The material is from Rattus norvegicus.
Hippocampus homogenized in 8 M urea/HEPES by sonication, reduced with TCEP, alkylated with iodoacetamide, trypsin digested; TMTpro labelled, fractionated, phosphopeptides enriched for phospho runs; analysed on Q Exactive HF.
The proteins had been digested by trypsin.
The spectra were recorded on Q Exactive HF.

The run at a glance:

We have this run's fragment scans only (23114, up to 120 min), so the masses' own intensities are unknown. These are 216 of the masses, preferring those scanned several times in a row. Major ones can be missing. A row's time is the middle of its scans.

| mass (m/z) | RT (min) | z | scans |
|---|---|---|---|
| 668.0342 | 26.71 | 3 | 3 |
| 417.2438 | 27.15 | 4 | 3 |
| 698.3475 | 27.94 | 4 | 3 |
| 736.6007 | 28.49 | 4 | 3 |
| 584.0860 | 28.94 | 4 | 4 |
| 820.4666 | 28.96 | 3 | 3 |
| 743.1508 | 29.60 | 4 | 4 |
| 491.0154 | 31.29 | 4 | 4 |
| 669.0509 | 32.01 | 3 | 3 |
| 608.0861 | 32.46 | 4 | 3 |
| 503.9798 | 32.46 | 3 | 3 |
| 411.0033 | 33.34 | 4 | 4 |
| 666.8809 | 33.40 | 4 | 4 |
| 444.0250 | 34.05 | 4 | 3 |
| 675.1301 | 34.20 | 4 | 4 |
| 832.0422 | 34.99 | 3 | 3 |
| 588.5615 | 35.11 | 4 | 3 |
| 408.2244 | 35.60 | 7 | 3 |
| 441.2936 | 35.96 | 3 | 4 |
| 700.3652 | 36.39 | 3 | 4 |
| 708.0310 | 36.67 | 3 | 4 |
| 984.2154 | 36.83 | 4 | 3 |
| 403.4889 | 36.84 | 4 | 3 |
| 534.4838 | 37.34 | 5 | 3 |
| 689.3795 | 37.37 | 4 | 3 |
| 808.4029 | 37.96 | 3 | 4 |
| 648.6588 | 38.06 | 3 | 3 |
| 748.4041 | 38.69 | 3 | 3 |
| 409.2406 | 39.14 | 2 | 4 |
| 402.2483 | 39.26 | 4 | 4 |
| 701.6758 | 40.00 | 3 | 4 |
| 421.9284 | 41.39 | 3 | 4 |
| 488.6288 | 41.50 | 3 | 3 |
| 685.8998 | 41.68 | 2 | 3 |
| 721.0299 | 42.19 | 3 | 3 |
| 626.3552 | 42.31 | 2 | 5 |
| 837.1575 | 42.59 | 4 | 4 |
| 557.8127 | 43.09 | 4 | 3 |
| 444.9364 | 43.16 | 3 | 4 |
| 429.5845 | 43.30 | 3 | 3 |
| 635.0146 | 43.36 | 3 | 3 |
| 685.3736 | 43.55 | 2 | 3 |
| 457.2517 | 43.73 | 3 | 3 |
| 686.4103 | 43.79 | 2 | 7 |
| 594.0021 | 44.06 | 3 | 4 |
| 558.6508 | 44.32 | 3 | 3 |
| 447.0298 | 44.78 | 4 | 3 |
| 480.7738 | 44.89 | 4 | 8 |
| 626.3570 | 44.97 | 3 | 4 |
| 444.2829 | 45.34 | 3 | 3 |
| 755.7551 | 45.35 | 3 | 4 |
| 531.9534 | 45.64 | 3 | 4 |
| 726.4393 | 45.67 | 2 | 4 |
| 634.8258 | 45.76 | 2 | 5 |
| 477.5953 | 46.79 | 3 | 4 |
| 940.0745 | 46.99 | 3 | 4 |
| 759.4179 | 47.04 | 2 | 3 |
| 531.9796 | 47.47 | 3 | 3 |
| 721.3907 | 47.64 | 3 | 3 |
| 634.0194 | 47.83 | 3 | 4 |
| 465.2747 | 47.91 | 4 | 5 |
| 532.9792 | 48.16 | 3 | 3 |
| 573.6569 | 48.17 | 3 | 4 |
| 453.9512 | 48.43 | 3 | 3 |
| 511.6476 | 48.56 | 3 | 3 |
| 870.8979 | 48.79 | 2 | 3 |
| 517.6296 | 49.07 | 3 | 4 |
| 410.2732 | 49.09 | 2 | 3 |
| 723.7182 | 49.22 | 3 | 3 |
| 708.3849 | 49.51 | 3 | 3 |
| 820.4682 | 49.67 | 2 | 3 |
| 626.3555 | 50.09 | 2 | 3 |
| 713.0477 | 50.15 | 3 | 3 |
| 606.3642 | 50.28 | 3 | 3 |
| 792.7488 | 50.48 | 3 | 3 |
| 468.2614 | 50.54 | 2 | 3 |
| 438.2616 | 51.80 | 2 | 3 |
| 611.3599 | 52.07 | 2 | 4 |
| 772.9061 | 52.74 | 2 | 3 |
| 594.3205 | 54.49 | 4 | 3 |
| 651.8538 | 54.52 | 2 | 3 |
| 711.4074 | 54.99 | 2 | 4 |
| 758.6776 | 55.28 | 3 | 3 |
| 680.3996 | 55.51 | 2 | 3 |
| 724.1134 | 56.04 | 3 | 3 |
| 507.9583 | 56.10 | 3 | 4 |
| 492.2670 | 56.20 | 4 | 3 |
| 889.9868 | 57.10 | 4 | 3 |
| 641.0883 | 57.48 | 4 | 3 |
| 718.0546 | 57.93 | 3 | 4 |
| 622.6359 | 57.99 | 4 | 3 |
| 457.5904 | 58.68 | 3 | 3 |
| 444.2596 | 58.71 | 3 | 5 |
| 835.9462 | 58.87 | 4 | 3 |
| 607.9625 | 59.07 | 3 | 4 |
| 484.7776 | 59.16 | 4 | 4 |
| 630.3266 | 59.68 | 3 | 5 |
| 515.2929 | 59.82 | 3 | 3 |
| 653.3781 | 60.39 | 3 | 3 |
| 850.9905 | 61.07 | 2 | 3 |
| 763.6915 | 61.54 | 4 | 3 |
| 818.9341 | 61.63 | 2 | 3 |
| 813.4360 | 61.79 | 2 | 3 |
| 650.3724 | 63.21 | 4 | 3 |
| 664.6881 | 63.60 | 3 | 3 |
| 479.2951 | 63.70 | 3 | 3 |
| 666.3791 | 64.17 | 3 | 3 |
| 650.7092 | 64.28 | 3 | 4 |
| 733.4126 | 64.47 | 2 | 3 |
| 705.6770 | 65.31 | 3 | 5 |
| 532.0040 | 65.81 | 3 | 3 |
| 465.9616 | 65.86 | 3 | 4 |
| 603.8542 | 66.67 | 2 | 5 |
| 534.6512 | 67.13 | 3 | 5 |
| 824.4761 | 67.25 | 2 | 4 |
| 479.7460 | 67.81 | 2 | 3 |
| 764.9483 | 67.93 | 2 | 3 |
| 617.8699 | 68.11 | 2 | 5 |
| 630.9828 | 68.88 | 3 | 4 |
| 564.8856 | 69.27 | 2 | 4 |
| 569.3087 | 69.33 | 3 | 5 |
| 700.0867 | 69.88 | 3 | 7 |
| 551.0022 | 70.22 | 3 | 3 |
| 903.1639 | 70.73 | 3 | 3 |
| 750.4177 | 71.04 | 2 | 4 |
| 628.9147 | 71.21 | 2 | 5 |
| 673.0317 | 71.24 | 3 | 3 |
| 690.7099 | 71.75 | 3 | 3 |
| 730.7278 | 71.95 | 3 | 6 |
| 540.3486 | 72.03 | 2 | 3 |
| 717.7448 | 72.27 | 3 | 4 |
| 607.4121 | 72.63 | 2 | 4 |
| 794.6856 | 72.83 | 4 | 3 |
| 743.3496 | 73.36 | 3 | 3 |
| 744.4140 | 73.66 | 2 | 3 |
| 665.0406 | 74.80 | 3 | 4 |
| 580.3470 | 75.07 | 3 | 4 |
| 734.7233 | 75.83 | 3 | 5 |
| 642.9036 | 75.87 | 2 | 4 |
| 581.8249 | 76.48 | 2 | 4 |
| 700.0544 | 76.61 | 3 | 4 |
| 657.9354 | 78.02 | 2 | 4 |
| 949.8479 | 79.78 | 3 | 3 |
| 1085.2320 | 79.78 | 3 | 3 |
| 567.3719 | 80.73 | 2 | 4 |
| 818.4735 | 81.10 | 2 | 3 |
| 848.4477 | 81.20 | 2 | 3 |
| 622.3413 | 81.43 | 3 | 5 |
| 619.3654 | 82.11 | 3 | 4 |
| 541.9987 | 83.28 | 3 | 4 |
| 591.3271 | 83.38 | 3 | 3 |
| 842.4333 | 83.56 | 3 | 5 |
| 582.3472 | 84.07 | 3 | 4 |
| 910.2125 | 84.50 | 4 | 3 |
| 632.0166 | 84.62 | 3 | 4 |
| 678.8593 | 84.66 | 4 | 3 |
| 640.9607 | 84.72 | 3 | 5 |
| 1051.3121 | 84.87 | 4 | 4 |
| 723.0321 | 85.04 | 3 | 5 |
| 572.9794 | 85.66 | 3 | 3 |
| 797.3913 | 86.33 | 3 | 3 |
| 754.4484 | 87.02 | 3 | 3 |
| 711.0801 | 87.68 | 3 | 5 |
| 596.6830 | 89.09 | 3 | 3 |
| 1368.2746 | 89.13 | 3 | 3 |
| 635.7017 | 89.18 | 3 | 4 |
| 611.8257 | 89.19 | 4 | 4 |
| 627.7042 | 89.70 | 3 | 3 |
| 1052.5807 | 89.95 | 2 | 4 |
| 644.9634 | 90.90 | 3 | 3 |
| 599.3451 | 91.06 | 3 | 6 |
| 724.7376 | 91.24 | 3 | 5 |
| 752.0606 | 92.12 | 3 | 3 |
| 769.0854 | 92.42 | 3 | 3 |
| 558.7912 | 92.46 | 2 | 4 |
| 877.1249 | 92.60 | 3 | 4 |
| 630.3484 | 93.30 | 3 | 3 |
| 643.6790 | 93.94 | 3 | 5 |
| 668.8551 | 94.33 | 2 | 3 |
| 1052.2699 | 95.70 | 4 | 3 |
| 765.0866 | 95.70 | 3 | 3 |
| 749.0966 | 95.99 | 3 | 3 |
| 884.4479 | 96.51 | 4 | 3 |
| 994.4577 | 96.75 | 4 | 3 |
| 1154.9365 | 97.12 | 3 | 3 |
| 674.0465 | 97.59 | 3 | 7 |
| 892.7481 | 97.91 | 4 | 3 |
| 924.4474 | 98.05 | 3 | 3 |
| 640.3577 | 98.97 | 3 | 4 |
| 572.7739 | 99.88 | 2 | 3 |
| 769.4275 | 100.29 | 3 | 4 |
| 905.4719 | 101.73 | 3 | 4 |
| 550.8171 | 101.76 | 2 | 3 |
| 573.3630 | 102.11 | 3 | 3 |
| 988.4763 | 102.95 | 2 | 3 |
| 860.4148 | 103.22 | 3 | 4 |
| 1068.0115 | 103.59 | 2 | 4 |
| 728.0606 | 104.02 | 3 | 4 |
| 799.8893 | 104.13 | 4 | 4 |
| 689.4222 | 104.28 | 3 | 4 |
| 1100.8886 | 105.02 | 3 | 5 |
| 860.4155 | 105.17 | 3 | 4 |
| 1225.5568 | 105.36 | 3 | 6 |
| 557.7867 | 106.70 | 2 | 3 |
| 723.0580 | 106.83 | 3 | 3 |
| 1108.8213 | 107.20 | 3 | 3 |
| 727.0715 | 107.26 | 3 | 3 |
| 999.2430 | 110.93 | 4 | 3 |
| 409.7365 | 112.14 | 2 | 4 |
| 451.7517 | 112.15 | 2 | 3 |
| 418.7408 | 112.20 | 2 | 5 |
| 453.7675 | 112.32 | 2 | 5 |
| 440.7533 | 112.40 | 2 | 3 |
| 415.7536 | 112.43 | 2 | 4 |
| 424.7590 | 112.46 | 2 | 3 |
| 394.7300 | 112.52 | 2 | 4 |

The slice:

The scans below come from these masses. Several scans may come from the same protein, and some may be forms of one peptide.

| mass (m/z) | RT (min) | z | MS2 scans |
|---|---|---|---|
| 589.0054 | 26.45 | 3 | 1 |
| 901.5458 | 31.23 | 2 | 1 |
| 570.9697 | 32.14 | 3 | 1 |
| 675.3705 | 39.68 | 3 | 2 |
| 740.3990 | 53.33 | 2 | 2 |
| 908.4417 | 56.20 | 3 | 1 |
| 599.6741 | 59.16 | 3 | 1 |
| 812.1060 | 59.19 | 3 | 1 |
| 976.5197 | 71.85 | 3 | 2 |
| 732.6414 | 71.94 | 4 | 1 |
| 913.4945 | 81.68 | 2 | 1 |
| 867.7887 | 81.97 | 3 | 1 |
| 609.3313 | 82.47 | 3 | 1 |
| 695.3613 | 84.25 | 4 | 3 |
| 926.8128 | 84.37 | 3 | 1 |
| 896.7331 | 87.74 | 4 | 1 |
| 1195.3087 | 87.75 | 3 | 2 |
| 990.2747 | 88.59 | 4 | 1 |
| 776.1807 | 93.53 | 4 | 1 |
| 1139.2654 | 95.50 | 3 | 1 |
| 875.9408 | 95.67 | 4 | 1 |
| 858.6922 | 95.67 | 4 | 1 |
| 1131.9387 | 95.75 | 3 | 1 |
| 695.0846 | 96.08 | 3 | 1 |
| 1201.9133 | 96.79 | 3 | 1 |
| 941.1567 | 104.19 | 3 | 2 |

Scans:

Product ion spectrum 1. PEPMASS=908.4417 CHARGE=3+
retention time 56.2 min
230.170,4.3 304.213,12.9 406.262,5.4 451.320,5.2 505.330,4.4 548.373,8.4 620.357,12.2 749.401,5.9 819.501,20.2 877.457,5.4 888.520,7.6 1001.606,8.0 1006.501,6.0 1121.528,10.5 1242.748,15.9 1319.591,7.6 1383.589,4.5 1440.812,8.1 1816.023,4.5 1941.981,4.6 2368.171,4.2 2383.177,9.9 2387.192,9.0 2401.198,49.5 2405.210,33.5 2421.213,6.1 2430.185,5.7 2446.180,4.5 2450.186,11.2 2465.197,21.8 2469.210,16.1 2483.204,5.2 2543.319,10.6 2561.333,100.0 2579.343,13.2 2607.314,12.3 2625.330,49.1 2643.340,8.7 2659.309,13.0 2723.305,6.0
Best match: (tmtpro)-TVDEQEDM(ox)DLQIS(ph)PDRK(tmtpro), 0.99
Source protein: Ankyrin 2 (Ank2, F1M5N3)
Peak assignments:
ion	m/z
y2++	304.213
b1	406.262
y1	451.320
b2	505.330
b3	620.357
b4	749.401
y4	819.501
b5	877.457
y5-H3PO4	888.520
y6-H3PO4	1001.606
b6	1006.501
b7	1121.528
y8-H3PO4	1242.748
b9-CH4SO	1319.591
b9	1383.589
p	2723.305

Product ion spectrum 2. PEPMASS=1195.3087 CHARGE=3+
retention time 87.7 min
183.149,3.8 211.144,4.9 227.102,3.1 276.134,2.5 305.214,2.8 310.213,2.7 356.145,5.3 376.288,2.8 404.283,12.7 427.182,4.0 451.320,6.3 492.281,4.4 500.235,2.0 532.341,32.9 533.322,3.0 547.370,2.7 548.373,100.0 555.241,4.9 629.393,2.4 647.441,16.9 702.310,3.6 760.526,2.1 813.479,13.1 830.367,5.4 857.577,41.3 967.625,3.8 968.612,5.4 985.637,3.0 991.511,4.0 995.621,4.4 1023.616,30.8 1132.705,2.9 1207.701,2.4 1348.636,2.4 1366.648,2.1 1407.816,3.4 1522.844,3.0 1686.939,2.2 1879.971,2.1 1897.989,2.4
Best match: (tmtpro)-VQPPSPLPSSIDSNSSPEEAQFQPIVPK(tmtpro), 0.99
Source protein: Ankyrin 2 (Ank2, F1M5N3)
Peak assignments:
ion	m/z
internal PL-CO	183.149
internal PL	211.144
internal PE	227.102
internal QF	276.134
intact tag	305.214
internal PIV	310.213
internal PEE	356.145
a1	376.288
b1	404.283
internal PEEA	427.182
y1	451.320
internal PPSPL	492.281
internal PSSID	500.235
b2	532.341
y2	548.373
internal PEEAQ	555.241
b3	629.393
y3	647.441
internal PEEAQF	702.310
y4	760.526
b5	813.479
y5	857.577
y6-NH3	968.612
y6	985.637
a7	995.621
b7	1023.616
y7	1132.705
b9	1207.701
b11	1407.816
b12	1522.844
y12	1686.939
b16-H2O	1879.971
b16	1897.989

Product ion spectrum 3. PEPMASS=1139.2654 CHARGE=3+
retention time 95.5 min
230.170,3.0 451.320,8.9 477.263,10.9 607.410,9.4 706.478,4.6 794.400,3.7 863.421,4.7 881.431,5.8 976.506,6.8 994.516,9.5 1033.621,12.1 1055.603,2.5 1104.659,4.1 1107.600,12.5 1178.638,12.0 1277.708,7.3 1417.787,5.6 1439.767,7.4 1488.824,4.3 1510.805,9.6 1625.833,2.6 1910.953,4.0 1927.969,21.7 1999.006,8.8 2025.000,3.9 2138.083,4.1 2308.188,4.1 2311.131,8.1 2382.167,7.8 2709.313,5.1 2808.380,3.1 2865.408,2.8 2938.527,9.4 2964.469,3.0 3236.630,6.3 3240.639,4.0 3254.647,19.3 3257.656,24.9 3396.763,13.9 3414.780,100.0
Best match: (tmtpro)-GDGPYSLIAVINSAQDAPSEAPTEVGVK(tmtpro) with a sodium ion in place of a proton (+21.982 Da) (unlocalised), 0.90
Source protein: Contactin-1 (Cntn1, Q63198)
Peak assignments:
ion	m/z
y1	451.320
b2	477.263
y3	607.410
y4	706.478
b5	794.400
b6-H2O	863.421
b6	881.431
b7-H2O	976.506
b7	994.516
y7	1033.621
y8	1104.659
b8	1107.600
b9	1178.638
b10	1277.708
y11	1417.787
y12	1488.824
y13	1625.833
b16-NH3	1910.953
b16	1927.969
b17	1999.006

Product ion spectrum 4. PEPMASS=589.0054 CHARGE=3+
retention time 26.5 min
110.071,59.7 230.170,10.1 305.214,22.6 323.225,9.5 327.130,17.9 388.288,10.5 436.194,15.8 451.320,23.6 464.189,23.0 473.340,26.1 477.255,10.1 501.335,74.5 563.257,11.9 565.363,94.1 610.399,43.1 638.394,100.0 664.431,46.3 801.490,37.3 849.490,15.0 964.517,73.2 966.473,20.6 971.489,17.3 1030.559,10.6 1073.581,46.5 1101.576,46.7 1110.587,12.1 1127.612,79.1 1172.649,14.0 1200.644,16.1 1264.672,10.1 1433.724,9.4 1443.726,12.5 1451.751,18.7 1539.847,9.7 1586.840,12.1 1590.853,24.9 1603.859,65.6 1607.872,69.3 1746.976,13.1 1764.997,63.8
Best match: (tmtpro)-PVHPNDHVNK(tmtpro), 0.99
Source protein: Fumarate hydratase, mitochondrial (Fh, P14408)
Peak assignments:
ion	m/z
Imm-H	110.071
intact tag	305.214
internal PND	327.130
y1	451.320
internal HPND	464.189
a2	473.340
b2	501.335
internal PNDHV	563.257
y2	565.363
a3	610.399
b3	638.394
y3	664.431
y4	801.490
b5	849.490
b6	964.517
y6	1030.559
a7	1073.581
b7	1101.576
y7-NH3	1110.587
y7	1127.612
a8	1172.649
b8	1200.644
y8	1264.672
p	1764.997

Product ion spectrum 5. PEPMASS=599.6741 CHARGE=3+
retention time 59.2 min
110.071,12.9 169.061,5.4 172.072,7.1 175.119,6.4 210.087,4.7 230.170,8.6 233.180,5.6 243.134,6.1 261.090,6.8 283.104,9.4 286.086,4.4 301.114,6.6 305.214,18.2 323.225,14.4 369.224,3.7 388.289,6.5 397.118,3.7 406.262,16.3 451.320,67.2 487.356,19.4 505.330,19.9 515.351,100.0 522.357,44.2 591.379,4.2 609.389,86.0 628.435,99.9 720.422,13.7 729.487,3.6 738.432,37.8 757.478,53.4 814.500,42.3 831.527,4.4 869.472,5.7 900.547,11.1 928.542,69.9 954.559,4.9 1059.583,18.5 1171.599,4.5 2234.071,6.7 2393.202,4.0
Best match: (tmtpro)-PIIEGNMESAK(tmtpro), 0.99
Source protein: Contactin-1 (Cntn1, Q63198)
Peak assignments:
ion	m/z
internal GN	172.072
internal IE	243.134
internal ME	261.090
internal EGN-H2O	283.104
internal EGN	301.114
intact tag	305.214
y1	451.320
a2	487.356
y2-NH3	505.330
b2	515.351
y2	522.357
y3-H2O	591.379
y3	609.389
b3	628.435
y4-H2O	720.422
a4	729.487
y4	738.432
b4	757.478
b5	814.500
y5	869.472
a6	900.547
b6	928.542
b7	1059.583
b8-NH3	1171.599

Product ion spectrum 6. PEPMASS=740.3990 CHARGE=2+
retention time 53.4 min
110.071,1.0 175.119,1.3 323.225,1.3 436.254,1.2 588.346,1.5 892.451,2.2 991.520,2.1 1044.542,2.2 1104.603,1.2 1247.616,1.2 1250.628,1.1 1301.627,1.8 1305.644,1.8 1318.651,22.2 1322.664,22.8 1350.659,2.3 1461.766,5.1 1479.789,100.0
Best match: (tmtpro)-MNVNEVISNR, 0.90
Source protein: Fumarate hydratase, mitochondrial (Fh, P14408)
Peak assignments:
ion	m/z
y1	175.119
b1	436.254
y5	588.346
b5	892.451
b6	991.520
y9	1044.542
b7	1104.603
p	1479.789

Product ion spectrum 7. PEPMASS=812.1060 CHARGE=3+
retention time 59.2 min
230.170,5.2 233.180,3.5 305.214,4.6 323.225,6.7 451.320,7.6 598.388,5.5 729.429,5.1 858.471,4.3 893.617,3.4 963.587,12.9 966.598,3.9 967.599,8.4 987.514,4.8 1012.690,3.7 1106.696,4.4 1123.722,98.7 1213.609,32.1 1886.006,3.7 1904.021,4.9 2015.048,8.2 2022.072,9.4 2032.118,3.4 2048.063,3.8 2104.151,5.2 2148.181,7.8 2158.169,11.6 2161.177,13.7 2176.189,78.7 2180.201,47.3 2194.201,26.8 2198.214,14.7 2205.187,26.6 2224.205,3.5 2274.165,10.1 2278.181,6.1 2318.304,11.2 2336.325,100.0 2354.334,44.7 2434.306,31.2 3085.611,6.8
Best match: (tmtpro)-K(tmtpro)RFT(ph)PEEEMFK(tmtpro), 0.98
Source protein: Ankyrin 2 (Ank2, F1M5N3)
Peak assignments:
ion	m/z
intact tag	305.214
y1	451.320
y2	598.388
y3	729.429
y4	858.471
b2	893.617
y5	987.514
a3	1012.690
b4-H3PO4	1123.722
y7	1213.609
b10-H3PO4	1886.006
p	2434.306

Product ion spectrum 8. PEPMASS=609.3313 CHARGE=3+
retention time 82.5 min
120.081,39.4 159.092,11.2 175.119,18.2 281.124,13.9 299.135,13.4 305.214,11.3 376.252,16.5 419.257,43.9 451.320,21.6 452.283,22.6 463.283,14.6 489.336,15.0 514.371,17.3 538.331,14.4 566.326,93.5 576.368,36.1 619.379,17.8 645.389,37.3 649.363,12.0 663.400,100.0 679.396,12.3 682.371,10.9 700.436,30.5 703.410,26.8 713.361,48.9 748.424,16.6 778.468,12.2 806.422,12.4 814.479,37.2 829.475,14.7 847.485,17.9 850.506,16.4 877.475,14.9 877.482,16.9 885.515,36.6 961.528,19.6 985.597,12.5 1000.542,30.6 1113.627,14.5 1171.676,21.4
Best match: (tmtpro)-NFM(ox)LDANGELLIR, 0.99
Source protein: Contactin-1 (Cntn1, Q63198)
Peak assignments:
ion	m/z
Imm-F	120.081
y1	175.119
intact tag	305.214
b1	419.257
y4	514.371
a2	538.331
b2	566.326
b3-CH4SO	649.363
y6	700.436
b3	713.361
y7	814.479
b5-CH4SO	877.475
y8	885.515
y9	1000.542
y10	1113.627

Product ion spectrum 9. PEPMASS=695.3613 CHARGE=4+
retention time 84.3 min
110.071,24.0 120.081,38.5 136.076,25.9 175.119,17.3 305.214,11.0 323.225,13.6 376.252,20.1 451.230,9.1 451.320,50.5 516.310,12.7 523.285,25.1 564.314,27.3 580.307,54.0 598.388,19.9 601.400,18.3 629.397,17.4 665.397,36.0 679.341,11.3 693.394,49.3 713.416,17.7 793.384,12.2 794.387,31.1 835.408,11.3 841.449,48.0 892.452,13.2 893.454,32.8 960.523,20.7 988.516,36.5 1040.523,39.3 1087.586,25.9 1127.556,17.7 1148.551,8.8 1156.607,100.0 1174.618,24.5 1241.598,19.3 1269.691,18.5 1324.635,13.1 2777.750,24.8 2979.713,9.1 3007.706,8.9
Best match: (tmtpro)-HLGNDFVSIIYNDSGEDFK(tmtpro), 0.90
Source protein: Tuberin (Tsc2, P49816)
Peak assignments:
ion	m/z
Imm-H	110.071
Imm-F	120.081
Imm-Y	136.076
intact tag	305.214
y1	451.320
y2	598.388
y3	713.416
b5	841.449
a6	960.523
b6	988.516
b7	1087.586
b8-H2O	1156.607
b8	1174.618
b9-H2O	1269.691

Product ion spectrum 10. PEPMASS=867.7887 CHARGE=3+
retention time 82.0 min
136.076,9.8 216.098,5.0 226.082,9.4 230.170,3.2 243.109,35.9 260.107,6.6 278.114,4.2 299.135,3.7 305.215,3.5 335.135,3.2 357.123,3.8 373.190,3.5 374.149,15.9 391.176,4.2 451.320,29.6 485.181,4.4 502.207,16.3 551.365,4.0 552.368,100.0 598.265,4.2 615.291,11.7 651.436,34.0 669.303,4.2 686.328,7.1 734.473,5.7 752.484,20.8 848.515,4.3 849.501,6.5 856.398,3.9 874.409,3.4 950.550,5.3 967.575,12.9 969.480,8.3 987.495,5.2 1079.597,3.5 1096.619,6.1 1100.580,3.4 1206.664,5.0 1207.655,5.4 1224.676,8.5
Best match: NQMQIASTLLNYGAETNTVTK(tmtpro), 0.99
Source protein: Ankyrin 2 (Ank2, F1M5N3)
Peak assignments:
ion	m/z
Imm-Y	136.076
internal TN	216.098
b2-NH3	226.082
b2	243.109
internal QM	260.107
internal NY	278.114
intact tag	305.215
internal NYG	335.135
b3-NH3	357.123
internal MQI	373.190
b3	374.149
y1	451.320
b4-NH3	485.181
b4	502.207
y2	552.368
b5-NH3	598.265
b5	615.291
y3	651.436
b6-NH3	669.303
b6	686.328
y4-H2O	734.473
y4	752.484
y5-H2O	848.515
y5-NH3	849.501
b8-H2O	856.398
b8	874.409
y6-NH3	950.550
y6	967.575
b9-H2O	969.480
b9	987.495
y7-NH3	1079.597
y7	1096.619
b10	1100.580
y9-H2O	1206.664
y9-NH3	1207.655
y9	1224.676

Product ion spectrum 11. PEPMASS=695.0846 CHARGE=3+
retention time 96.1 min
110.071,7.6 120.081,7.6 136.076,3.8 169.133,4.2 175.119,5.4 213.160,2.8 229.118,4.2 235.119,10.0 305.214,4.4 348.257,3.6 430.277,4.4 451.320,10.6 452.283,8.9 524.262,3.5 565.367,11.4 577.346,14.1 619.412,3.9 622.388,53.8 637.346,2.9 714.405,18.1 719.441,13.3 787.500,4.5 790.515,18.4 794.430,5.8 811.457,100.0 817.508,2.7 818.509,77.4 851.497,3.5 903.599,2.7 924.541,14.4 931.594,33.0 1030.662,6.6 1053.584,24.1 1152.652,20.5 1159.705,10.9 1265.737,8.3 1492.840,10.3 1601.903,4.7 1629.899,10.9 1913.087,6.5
Best match: (tmtpro)-FLGPVIVEIPHFAALR, 0.99
Source protein: Ankyrin 2 (Ank2, F1M5N3)
Peak assignments:
ion	m/z
Imm-H	110.071
Imm-F	120.081
y1	175.119
internal VI	213.160
internal VE	229.118
internal PH	235.119
intact tag	305.214
y4	430.277
b1	452.283
internal PHFAA	524.262
b2	565.367
y5	577.346
b3	622.388
internal PHFAAL	637.346
y6	714.405
b4	719.441
a5	790.515
y7-NH3	794.430
y7	811.457
b5	818.509
a6	903.599
y8	924.541
b6	931.594
b7	1030.662
y9	1053.584
y10	1152.652
b8	1159.705
y11	1265.737

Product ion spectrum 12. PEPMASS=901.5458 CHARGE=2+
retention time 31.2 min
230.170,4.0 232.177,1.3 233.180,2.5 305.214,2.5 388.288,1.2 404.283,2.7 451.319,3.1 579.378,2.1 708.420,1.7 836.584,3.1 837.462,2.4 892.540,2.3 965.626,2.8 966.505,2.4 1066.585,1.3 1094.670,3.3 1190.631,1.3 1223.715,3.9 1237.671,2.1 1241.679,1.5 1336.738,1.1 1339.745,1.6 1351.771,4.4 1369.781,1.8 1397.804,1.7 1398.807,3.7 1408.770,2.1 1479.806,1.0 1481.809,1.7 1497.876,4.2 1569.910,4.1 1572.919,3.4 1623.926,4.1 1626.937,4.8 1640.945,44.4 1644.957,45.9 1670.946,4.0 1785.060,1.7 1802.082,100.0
Best match: (tmtpro)-VK(tmtpro)EEEQK(tmtpro), 0.90
Source protein: Ankyrin 2 (Ank2, F1M5N3)
Peak assignments:
ion	m/z
intact tag	305.214
b1	404.283
y1	451.319
y2	579.378
y3	708.420
b2	836.584
y4	837.462
p-H2O++	892.540
b3	965.626
y5	966.505
b4	1094.670
b5	1223.715
b6	1351.771
y6	1398.807
p	1802.082

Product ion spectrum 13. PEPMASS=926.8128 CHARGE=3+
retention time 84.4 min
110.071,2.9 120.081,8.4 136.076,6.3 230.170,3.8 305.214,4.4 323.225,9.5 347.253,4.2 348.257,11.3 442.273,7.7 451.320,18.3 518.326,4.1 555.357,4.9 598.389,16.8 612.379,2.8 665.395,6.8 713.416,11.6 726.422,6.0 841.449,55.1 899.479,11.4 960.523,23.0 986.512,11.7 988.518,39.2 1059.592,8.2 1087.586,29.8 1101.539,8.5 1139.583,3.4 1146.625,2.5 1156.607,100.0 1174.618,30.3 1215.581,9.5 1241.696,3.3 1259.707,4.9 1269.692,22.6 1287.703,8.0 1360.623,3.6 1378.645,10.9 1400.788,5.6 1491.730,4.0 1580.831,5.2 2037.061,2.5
Same neutral mass as scan 9, in a different charge state and at about the same time. Shared peaks include that scan's b5, b6, b7, b8, y1, y2 and y3.
Best match: (tmtpro)-HLGNDFVSIIYNDSGEDFK(tmtpro), 0.99
Source protein: Tuberin (Tsc2, P49816)
Peak assignments:
ion	m/z
Imm-H	110.071
Imm-F	120.081
Imm-Y	136.076
intact tag	305.214
b1	442.273
y1	451.320
b2	555.357
y2	598.389
b3	612.379
y3	713.416
b4	726.422
b5	841.449
y5	899.479
a6	960.523
y6	986.512
b6	988.518
a7	1059.592
b7	1087.586
y7	1101.539
a8	1146.625
b8-H2O	1156.607
b8	1174.618
y8	1215.581
a9	1259.707
b9-H2O	1269.692
b9	1287.703
y9-H2O	1360.623
y9	1378.645
b10	1400.788
y10	1491.730

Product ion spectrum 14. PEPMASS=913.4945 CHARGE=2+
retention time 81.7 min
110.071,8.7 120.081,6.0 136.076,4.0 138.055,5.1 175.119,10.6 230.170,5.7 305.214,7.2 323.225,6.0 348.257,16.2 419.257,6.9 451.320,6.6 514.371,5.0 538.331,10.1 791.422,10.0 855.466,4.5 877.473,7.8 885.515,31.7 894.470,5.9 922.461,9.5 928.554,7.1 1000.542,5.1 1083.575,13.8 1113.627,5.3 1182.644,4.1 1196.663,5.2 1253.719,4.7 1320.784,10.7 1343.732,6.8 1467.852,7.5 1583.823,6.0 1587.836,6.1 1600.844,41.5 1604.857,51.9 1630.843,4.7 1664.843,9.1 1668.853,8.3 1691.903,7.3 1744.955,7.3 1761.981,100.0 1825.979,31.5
The same neutral mass as scan 8, at another charge. Shared peaks include scan 8's b1, y1, y4, y8, y9 and y10.
Best match: (tmtpro)-NFM(ox)LDANGELLIR, 0.99
Source protein: Contactin-1 (Cntn1, Q63198)
Peak assignments:
ion	m/z
Imm-F	120.081
y1	175.119
intact tag	305.214
b1	419.257
y4	514.371
a2	538.331
b5-CH4SO	877.473
y8	885.515
y9	1000.542
y10	1113.627
y11-CH4SO	1196.663
y12-CH4SO	1343.732
p	1825.979

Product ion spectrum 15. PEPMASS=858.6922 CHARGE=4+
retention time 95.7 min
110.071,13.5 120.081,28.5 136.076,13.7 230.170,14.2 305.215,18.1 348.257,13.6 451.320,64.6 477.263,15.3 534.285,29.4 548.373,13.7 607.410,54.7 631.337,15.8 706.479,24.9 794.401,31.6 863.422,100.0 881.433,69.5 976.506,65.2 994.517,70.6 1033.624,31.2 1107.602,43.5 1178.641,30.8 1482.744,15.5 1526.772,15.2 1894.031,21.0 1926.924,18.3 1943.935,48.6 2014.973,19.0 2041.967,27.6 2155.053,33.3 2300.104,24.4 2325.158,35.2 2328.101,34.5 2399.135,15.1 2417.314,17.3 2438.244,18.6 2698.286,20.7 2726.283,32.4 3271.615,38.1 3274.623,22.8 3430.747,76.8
Compared with scan 3, this peptide measures about 15.97 Da heavier. The peaks in common include that scan's b6, b7, b8, b9, y1, y3, y4 and y7. Moved by the same mass: scan 3's b16 to 1943.935, b17 to 2014.973.
Best match: (tmtpro)-GDGPYSLIAVINSAQDAPSEAPTEVGVK(tmtpro) with a calcium ion in place of two protons (+37.947 Da) (unlocalised), 0.90
Source protein: Contactin-1 (Cntn1, Q63198)
Peak assignments:
ion	m/z
Imm-Y	136.076
intact tag	305.215
y1	451.320
b2	477.263
b3	534.285
y3	607.410
b4	631.337
y4	706.479
b5	794.401
b6-H2O	863.422
b6	881.433
b7-H2O	976.506
b7	994.517
y7	1033.624
b8	1107.602
b9	1178.641
y27-H2O++	1526.772
b16-NH3	1926.924
b16	1943.935
b17	2014.973
y17	2041.967
y18	2155.053
a20	2300.104
y20	2325.158
b20	2328.101
b21	2399.135
y21	2438.244
a24	2698.286
b24	2726.283

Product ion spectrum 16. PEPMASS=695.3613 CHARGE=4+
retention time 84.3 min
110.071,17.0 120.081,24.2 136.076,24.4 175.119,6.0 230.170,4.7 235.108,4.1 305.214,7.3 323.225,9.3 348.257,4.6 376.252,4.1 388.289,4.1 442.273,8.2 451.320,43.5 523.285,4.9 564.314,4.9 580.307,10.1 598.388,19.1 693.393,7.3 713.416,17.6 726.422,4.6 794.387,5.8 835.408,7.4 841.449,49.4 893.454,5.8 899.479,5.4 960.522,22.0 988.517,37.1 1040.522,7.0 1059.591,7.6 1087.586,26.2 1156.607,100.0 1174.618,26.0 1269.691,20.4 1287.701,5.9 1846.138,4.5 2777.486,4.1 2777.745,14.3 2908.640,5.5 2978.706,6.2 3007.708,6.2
The same precursor as scan 9 and at about the same time. The peaks in common include scan 9's b5, b6, b7, b8, y1, y2 and y3.
Best match: (tmtpro)-HLGNDFVSIIYNDSGEDFK(tmtpro), 0.99
Source protein: Tuberin (Tsc2, P49816)
Peak assignments:
ion	m/z
Imm-H	110.071
Imm-F	120.081
Imm-Y	136.076
intact tag	305.214
b1	442.273
y1	451.320
y2	598.388
y3	713.416
b4	726.422
b5	841.449
y5	899.479
a6	960.522
b6	988.517
a7	1059.591
b7	1087.586
b8-H2O	1156.607
b8	1174.618
b9-H2O	1269.691
b9	1287.701

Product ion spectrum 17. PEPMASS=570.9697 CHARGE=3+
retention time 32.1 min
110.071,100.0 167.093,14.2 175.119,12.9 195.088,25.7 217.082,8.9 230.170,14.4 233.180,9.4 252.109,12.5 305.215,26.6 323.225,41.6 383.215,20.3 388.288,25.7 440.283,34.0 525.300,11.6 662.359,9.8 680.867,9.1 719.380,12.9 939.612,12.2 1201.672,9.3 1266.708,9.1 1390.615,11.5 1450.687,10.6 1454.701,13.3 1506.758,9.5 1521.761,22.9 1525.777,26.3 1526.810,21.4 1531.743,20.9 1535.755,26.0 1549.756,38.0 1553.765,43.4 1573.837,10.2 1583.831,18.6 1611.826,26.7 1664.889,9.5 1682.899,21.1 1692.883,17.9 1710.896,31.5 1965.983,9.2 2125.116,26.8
Best match: no reliable match

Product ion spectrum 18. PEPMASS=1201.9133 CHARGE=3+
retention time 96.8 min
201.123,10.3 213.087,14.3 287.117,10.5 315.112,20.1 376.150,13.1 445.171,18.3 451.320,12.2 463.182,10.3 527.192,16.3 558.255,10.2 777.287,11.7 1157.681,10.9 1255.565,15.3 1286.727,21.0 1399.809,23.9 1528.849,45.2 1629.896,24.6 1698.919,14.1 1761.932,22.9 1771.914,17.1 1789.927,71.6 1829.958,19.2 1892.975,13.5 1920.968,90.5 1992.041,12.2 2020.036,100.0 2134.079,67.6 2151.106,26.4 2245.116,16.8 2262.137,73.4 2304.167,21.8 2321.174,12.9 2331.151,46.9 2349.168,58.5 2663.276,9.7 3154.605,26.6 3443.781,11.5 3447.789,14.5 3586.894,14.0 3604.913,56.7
Best match: no confident match

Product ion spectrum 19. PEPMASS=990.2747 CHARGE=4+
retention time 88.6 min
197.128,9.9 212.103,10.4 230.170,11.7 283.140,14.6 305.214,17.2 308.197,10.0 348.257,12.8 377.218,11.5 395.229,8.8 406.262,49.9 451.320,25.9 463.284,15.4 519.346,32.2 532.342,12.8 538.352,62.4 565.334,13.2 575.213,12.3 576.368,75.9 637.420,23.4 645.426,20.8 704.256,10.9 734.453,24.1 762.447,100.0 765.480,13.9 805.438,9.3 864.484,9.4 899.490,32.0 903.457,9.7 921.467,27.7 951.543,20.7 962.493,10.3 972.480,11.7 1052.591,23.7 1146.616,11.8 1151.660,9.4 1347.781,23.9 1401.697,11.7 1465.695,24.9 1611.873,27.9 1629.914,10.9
Best match: (tmtpro)-SALWPM(ox)QSDEPPLSVAPTTPNAPVVTGEQVSK(tmtpro), 0.90
Source protein: Ankyrin 2 (Ank2, F1M5N3)
Peak assignments:
ion	m/z
internal PV	197.128
internal PN	212.103
internal PNA	283.140
intact tag	305.214
internal PPL	308.197
internal PPLS	395.229
y1	451.320
b2	463.284
y2	538.352
internal PPLSVA	565.334
internal PM(ox)QSD	575.213
b3	576.368
y3	637.420
internal PM(ox)QSDE	704.256
a4	734.453
b4	762.447
y4	765.480
y6	951.543
y7	1052.591
y8	1151.660
y10	1347.781
b10-CH4SO	1401.697
b10	1465.695
y13	1629.914

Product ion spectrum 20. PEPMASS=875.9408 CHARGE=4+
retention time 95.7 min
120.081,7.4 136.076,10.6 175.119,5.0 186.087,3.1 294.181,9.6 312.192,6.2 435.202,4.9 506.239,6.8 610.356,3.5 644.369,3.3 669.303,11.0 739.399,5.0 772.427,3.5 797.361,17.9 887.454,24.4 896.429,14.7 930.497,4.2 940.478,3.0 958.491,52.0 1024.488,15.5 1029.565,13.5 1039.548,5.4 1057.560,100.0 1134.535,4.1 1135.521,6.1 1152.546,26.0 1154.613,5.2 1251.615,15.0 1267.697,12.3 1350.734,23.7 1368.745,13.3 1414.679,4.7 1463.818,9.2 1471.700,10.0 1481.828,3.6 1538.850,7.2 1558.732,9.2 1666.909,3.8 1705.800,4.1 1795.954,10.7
Best match: (tmtpro)-THTQDAVPLTLGQEFSGYVQQVQYAMER, 0.99
Source protein: Fumarate hydratase, mitochondrial (Fh, P14408)
Peak assignments:
ion	m/z
Imm-F	120.081
Imm-Y	136.076
y1	175.119
internal GQ	186.087
internal PLT-H2O	294.181
internal PLT	312.192
y3	435.202
y4	506.239
internal PLTLGQ	610.356
b3	644.369
y5	669.303
b4	772.427
y6	797.361
b5	887.454
y7	896.429
a6	930.497
b6-H2O	940.478
b6	958.491
y8	1024.488
a7	1029.565
b7-H2O	1039.548
b7	1057.560
y9-H2O	1134.535
y9-NH3	1135.521
y9	1152.546
b8	1154.613
y10	1251.615
b9	1267.697
b10-H2O	1350.734
b10	1368.745
y11	1414.679
b11-H2O	1463.818
y12	1471.700
b11	1481.828
b12	1538.850
y13	1558.732
b13	1666.909
y14	1705.800
b14	1795.954

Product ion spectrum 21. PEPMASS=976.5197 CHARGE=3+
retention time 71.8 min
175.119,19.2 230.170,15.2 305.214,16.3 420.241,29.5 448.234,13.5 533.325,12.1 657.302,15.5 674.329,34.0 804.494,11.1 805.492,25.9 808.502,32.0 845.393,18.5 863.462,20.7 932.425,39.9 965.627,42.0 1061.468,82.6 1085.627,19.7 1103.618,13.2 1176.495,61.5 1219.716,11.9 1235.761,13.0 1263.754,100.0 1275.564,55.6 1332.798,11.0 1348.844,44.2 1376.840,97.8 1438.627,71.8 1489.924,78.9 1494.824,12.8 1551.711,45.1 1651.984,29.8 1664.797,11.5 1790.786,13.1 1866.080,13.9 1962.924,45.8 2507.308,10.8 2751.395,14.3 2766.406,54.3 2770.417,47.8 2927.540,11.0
Best match: (tmtpro)-DLK(tmtpro)PSNILYVDESGNPEC(cam)LR, 0.99
Source protein: Ribosomal protein S6 kinase alpha-1 (Rps6ka1, Q63531)
Peak assignments:
ion	m/z
y1	175.119
intact tag	305.214
b1	420.241
y3	448.234
b2	533.325
y5-NH3	657.302
y5	674.329
y7	845.393
y8	932.425
b3	965.627
y9	1061.468
y10	1176.495
a6	1235.761
b6	1263.754
y11	1275.564
a7	1348.844
b7	1376.840
y12	1438.627
b8	1489.924
y13	1551.711
y14	1664.797
y17	1962.924
p	2927.540

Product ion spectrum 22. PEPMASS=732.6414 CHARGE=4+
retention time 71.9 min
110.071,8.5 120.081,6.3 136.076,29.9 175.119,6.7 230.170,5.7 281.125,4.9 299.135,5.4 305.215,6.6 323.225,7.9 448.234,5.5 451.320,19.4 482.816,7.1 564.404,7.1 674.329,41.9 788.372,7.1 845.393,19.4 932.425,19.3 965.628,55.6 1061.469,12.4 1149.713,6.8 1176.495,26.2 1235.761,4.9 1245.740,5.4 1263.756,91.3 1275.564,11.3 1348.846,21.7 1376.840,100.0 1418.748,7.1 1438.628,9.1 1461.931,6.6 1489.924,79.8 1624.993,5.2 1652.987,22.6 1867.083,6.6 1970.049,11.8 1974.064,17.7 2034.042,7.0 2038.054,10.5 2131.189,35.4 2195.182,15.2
The same neutral mass as scan 21, in a different charge state and at about the same time. Shared peaks include scan 21's y3, y5, y7, y8, y9, y10, y11 and y12.
Best match: (tmtpro)-DLK(tmtpro)PSNILYVDESGNPEC(cam)LR, 0.99
Source protein: Ribosomal protein S6 kinase alpha-1 (Rps6ka1, Q63531)
Peak assignments:
ion	m/z
Imm-Y	136.076
y1	175.119
internal PSN-H2O	281.125
internal PSN	299.135
intact tag	305.215
y3	448.234
y5	674.329
y6	788.372
y7	845.393
y8	932.425
b3	965.628
y9	1061.469
b5	1149.713
y10	1176.495
a6	1235.761
b6-H2O	1245.740
b6	1263.756
y11	1275.564
a7	1348.846
b7	1376.840
y12	1438.628
a8	1461.931
b8	1489.924
a9	1624.993
b9	1652.987
b11	1867.083

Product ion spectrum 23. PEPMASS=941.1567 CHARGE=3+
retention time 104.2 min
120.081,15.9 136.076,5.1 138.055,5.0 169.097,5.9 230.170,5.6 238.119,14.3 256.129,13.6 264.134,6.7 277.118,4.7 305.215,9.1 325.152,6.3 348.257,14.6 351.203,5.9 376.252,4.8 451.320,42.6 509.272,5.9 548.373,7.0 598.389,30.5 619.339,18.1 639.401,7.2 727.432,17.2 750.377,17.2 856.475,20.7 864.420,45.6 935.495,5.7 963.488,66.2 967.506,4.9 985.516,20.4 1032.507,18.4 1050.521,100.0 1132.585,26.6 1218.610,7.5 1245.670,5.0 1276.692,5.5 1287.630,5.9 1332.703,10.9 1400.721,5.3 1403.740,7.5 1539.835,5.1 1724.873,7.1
Best match: (tmtpro)-ANEMNVSPASLASLFEEEFK(tmtpro), 0.99
Source protein: cysteine--tRNA ligase (Cars2, A0A8I5ZXZ9)
Peak assignments:
ion	m/z
Imm-F	120.081
internal PA	169.097
internal SPA-H2O	238.119
internal SPA	256.129
internal FE	277.118
intact tag	305.215
a1	348.257
b1	376.252
y1	451.320
y2	598.389
b3	619.339
y3	727.432
b4	750.377
y4	856.475
b5	864.420
a6	935.495
b6	963.488
y5-H2O	967.506
y5	985.516
b7-H2O	1032.507
b7	1050.521
y6	1132.585
b9	1218.610
y7	1245.670
b10-H2O	1287.630
y8	1332.703
b11-H2O	1400.721
y9	1403.740

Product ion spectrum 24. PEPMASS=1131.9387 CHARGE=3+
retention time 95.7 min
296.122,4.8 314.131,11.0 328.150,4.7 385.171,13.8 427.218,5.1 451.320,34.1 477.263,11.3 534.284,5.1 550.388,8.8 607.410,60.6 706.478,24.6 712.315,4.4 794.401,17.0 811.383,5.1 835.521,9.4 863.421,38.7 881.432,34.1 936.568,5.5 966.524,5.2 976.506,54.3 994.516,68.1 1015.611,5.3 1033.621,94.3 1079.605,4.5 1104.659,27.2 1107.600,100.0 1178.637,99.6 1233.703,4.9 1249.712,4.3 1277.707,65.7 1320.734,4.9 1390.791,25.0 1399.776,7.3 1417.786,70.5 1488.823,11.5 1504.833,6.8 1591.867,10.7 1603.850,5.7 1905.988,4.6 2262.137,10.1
Compared with scan 3, the neutral mass is about 21.98 Da lighter. The peaks in common include scan 3's b10, y1, y3, y4, y7, y8, y11 and y12. Moved by the same mass: that scan's b16 to 1905.988, y13 to 1603.850.
Best match: (tmtpro)-GDGPYSLIAVINSAQDAPSEAPTEVGVK(tmtpro), 0.99
Source protein: Contactin-1 (Cntn1, Q63198)
Peak assignments:
ion	m/z
internal PTE	328.150
internal APSE	385.171
internal PTEV	427.218
y1	451.320
b2	477.263
b3	534.284
y2	550.388
y3	607.410
y4	706.478
b5	794.401
y5	835.521
b6-H2O	863.421
b6	881.432
y6	936.568
a7	966.524
b7-H2O	976.506
b7	994.516
y7-H2O	1015.611
y7	1033.621
a8	1079.605
y8	1104.659
b8	1107.600
b9	1178.637
y9	1233.703
a10	1249.712
b10	1277.707
y10	1320.734
b11	1390.791
y11-H2O	1399.776
y11	1417.786
y12	1488.823
b12	1504.833
b13	1591.867
y13	1603.850
b16	1905.988

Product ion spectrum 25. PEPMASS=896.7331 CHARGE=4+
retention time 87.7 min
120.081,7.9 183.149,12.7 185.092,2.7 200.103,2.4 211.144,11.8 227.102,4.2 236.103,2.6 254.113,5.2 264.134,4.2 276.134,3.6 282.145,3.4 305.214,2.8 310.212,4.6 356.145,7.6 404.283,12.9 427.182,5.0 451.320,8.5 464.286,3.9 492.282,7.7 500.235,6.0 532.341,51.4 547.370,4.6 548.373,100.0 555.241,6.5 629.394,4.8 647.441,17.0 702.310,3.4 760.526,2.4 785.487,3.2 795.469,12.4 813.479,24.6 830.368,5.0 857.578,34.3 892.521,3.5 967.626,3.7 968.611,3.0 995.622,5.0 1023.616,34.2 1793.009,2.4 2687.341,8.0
Same neutral mass as scan 2, at another charge and at about the same time. The peaks in common include that scan's b3, b5, b7, y1, y2, y3, y4 and y5.
Best match: (tmtpro)-VQPPSPLPSSIDSNSSPEEAQFQPIVPK(tmtpro), 0.90
Source protein: Ankyrin 2 (Ank2, F1M5N3)
Peak assignments:
ion	m/z
Imm-F	120.081
internal PL-CO	183.149
internal PS	185.092
internal AQ	200.103
internal PL	211.144
internal PE	227.102
internal PPS-H2O	264.134
internal QF	276.134
internal PPS	282.145
intact tag	305.214
internal PIV	310.212
internal PEE	356.145
b1	404.283
internal PEEA	427.182
y1	451.320
internal PPSPL	492.282
internal PSSID	500.235
b2	532.341
y2	548.373
internal PEEAQ	555.241
b3	629.394
y3	647.441
internal PEEAQF	702.310
y4	760.526
a5	785.487
b5-H2O	795.469
b5	813.479
y5	857.578
b6-H2O	892.521
y6-NH3	968.611
a7	995.622
b7	1023.616

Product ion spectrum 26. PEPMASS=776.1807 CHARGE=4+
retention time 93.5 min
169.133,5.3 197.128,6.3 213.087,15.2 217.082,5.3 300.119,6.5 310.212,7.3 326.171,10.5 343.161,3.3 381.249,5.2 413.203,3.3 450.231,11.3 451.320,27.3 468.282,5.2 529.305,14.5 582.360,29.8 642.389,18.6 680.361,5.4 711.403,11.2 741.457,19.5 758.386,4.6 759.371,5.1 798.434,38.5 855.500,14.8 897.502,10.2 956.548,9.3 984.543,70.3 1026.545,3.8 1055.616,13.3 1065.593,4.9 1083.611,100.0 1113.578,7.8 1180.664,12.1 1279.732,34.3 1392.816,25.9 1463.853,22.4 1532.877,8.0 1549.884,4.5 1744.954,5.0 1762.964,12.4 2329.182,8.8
Best match: (tmtpro)-SHLVNEVPVLASPDLLSEVSEMK(tmtpro), 0.99
Source protein: Ankyrin 2 (Ank2, F1M5N3)
Peak assignments:
ion	m/z
internal VP-CO	169.133
internal VP	197.128
internal PD	213.087
internal SE	217.082
internal SPD	300.119
internal PVL	310.212
internal EVP	326.171
internal VNE	343.161
internal PVLA	381.249
internal SPDL	413.203
y1	451.320
internal PVLAS	468.282
b2	529.305
y2	582.360
b3	642.389
y3	711.403
b4	741.457
y4	798.434
b5	855.500
y5	897.502
a6	956.548
b6	984.543
y6	1026.545
a7	1055.616
b7-H2O	1065.593
b7	1083.611
y7	1113.578
b8	1180.664
b9	1279.732
b10	1392.816
b11	1463.853
b12-H2O	1532.877
b14-H2O	1744.954
b14	1762.964

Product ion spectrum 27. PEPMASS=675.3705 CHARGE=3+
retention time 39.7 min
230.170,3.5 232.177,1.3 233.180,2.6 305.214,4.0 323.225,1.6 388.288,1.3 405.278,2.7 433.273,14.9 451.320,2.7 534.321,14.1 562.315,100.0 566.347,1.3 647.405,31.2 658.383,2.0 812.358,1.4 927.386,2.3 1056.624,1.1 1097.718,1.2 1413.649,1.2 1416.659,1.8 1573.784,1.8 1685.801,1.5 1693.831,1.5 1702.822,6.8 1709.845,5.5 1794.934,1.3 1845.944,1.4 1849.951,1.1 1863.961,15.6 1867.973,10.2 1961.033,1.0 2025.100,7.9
Best match: (tmtpro)-C(cam)MTDDK(tmtpro)VDK(tmtpro), 0.99
Source protein: Ankyrin 2 (Ank2, F1M5N3)
Peak assignments:
ion	m/z
intact tag	305.214
y1	451.320
y2	566.347
y3-H2O	647.405
b4	812.358
b5	927.386
y4	1097.718
b8	1573.784

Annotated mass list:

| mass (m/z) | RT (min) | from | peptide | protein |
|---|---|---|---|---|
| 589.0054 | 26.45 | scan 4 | (tmtpro)-PVHPNDHVNK(tmtpro) | Fh |
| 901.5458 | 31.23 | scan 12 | (tmtpro)-VK(tmtpro)EEEQK(tmtpro) | Ank2 |
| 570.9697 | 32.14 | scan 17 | unknown | - |
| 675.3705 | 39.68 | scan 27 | (tmtpro)-C(cam)MTDDK(tmtpro)VDK(tmtpro) | Ank2 |
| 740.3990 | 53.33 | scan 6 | (tmtpro)-MNVNEVISNR | Fh |
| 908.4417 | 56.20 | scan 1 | (tmtpro)-TVDEQEDM(ox)DLQIS(ph)PDRK(tmtpro) | Ank2 |
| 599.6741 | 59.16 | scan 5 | (tmtpro)-PIIEGNMESAK(tmtpro) | Cntn1 |
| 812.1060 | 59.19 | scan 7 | (tmtpro)-K(tmtpro)RFT(ph)PEEEMFK(tmtpro) | Ank2 |
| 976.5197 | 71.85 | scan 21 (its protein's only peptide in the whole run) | (tmtpro)-DLK(tmtpro)PSNILYVDESGNPEC(cam)LR | Rps6ka1 (rests on one peptide) |
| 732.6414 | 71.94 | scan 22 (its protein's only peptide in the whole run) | (tmtpro)-DLK(tmtpro)PSNILYVDESGNPEC(cam)LR | Rps6ka1 (rests on one peptide) |
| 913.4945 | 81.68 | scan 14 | (tmtpro)-NFM(ox)LDANGELLIR | Cntn1 |
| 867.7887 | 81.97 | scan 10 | NQMQIASTLLNYGAETNTVTK(tmtpro) | Ank2 |
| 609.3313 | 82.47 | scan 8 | (tmtpro)-NFM(ox)LDANGELLIR | Cntn1 |
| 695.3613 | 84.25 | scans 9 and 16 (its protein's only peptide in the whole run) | (tmtpro)-HLGNDFVSIIYNDSGEDFK(tmtpro) | Tsc2 (rests on one peptide) |
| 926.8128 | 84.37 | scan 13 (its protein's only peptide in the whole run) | (tmtpro)-HLGNDFVSIIYNDSGEDFK(tmtpro) | Tsc2 (rests on one peptide) |
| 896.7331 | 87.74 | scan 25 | (tmtpro)-VQPPSPLPSSIDSNSSPEEAQFQPIVPK(tmtpro) | Ank2 |
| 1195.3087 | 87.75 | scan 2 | (tmtpro)-VQPPSPLPSSIDSNSSPEEAQFQPIVPK(tmtpro) | Ank2 |
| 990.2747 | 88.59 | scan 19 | (tmtpro)-SALWPM(ox)QSDEPPLSVAPTTPNAPVVTGEQVSK(tmtpro) | Ank2 |
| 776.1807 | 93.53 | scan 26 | (tmtpro)-SHLVNEVPVLASPDLLSEVSEMK(tmtpro) | Ank2 |
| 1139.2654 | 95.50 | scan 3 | (tmtpro)-GDGPYSLIAVINSAQDAPSEAPTEVGVK(tmtpro) and a sodium ion in place of a proton (+21.982 Da), position not fixed by the fragments | Cntn1 |
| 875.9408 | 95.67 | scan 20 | (tmtpro)-THTQDAVPLTLGQEFSGYVQQVQYAMER | Fh |
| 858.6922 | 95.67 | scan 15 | (tmtpro)-GDGPYSLIAVINSAQDAPSEAPTEVGVK(tmtpro) + a calcium ion in place of two protons (+37.947 Da) (site open) | Cntn1 |
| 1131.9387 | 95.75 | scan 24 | (tmtpro)-GDGPYSLIAVINSAQDAPSEAPTEVGVK(tmtpro) | Cntn1 |
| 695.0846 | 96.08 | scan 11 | (tmtpro)-FLGPVIVEIPHFAALR | Ank2 |
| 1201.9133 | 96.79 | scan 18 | unknown | - |
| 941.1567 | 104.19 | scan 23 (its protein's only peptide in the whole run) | (tmtpro)-ANEMNVSPASLASLFEEEFK(tmtpro) | Cars2 (rests on one peptide) |

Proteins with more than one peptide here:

- Scans 1, 2, 7, 10, 11, 12, 19, 25, 26 and 27: 9 peptides of Ankyrin 2 (Ank2, F1M5N3). These scans cover residues 636-656, 1036-1051, 1311-1319, 1452-1474, 2080-2096, 2540-2550, 2649-2676, 2960-2991 and 3018-3024 of its 4017 residues.
- Scans 3, 5, 8, 14, 15 and 24: 3 peptides of Contactin-1 (Cntn1, Q63198). These scans cover residues 561-573, 659-669 and 793-820 of its 1021 residues.
- Scans 4, 6 and 20: 3 peptides of Fumarate hydratase, mitochondrial (Fh, P14408). These scans cover residues 148-157, 171-180 and 231-258 of its 507 residues.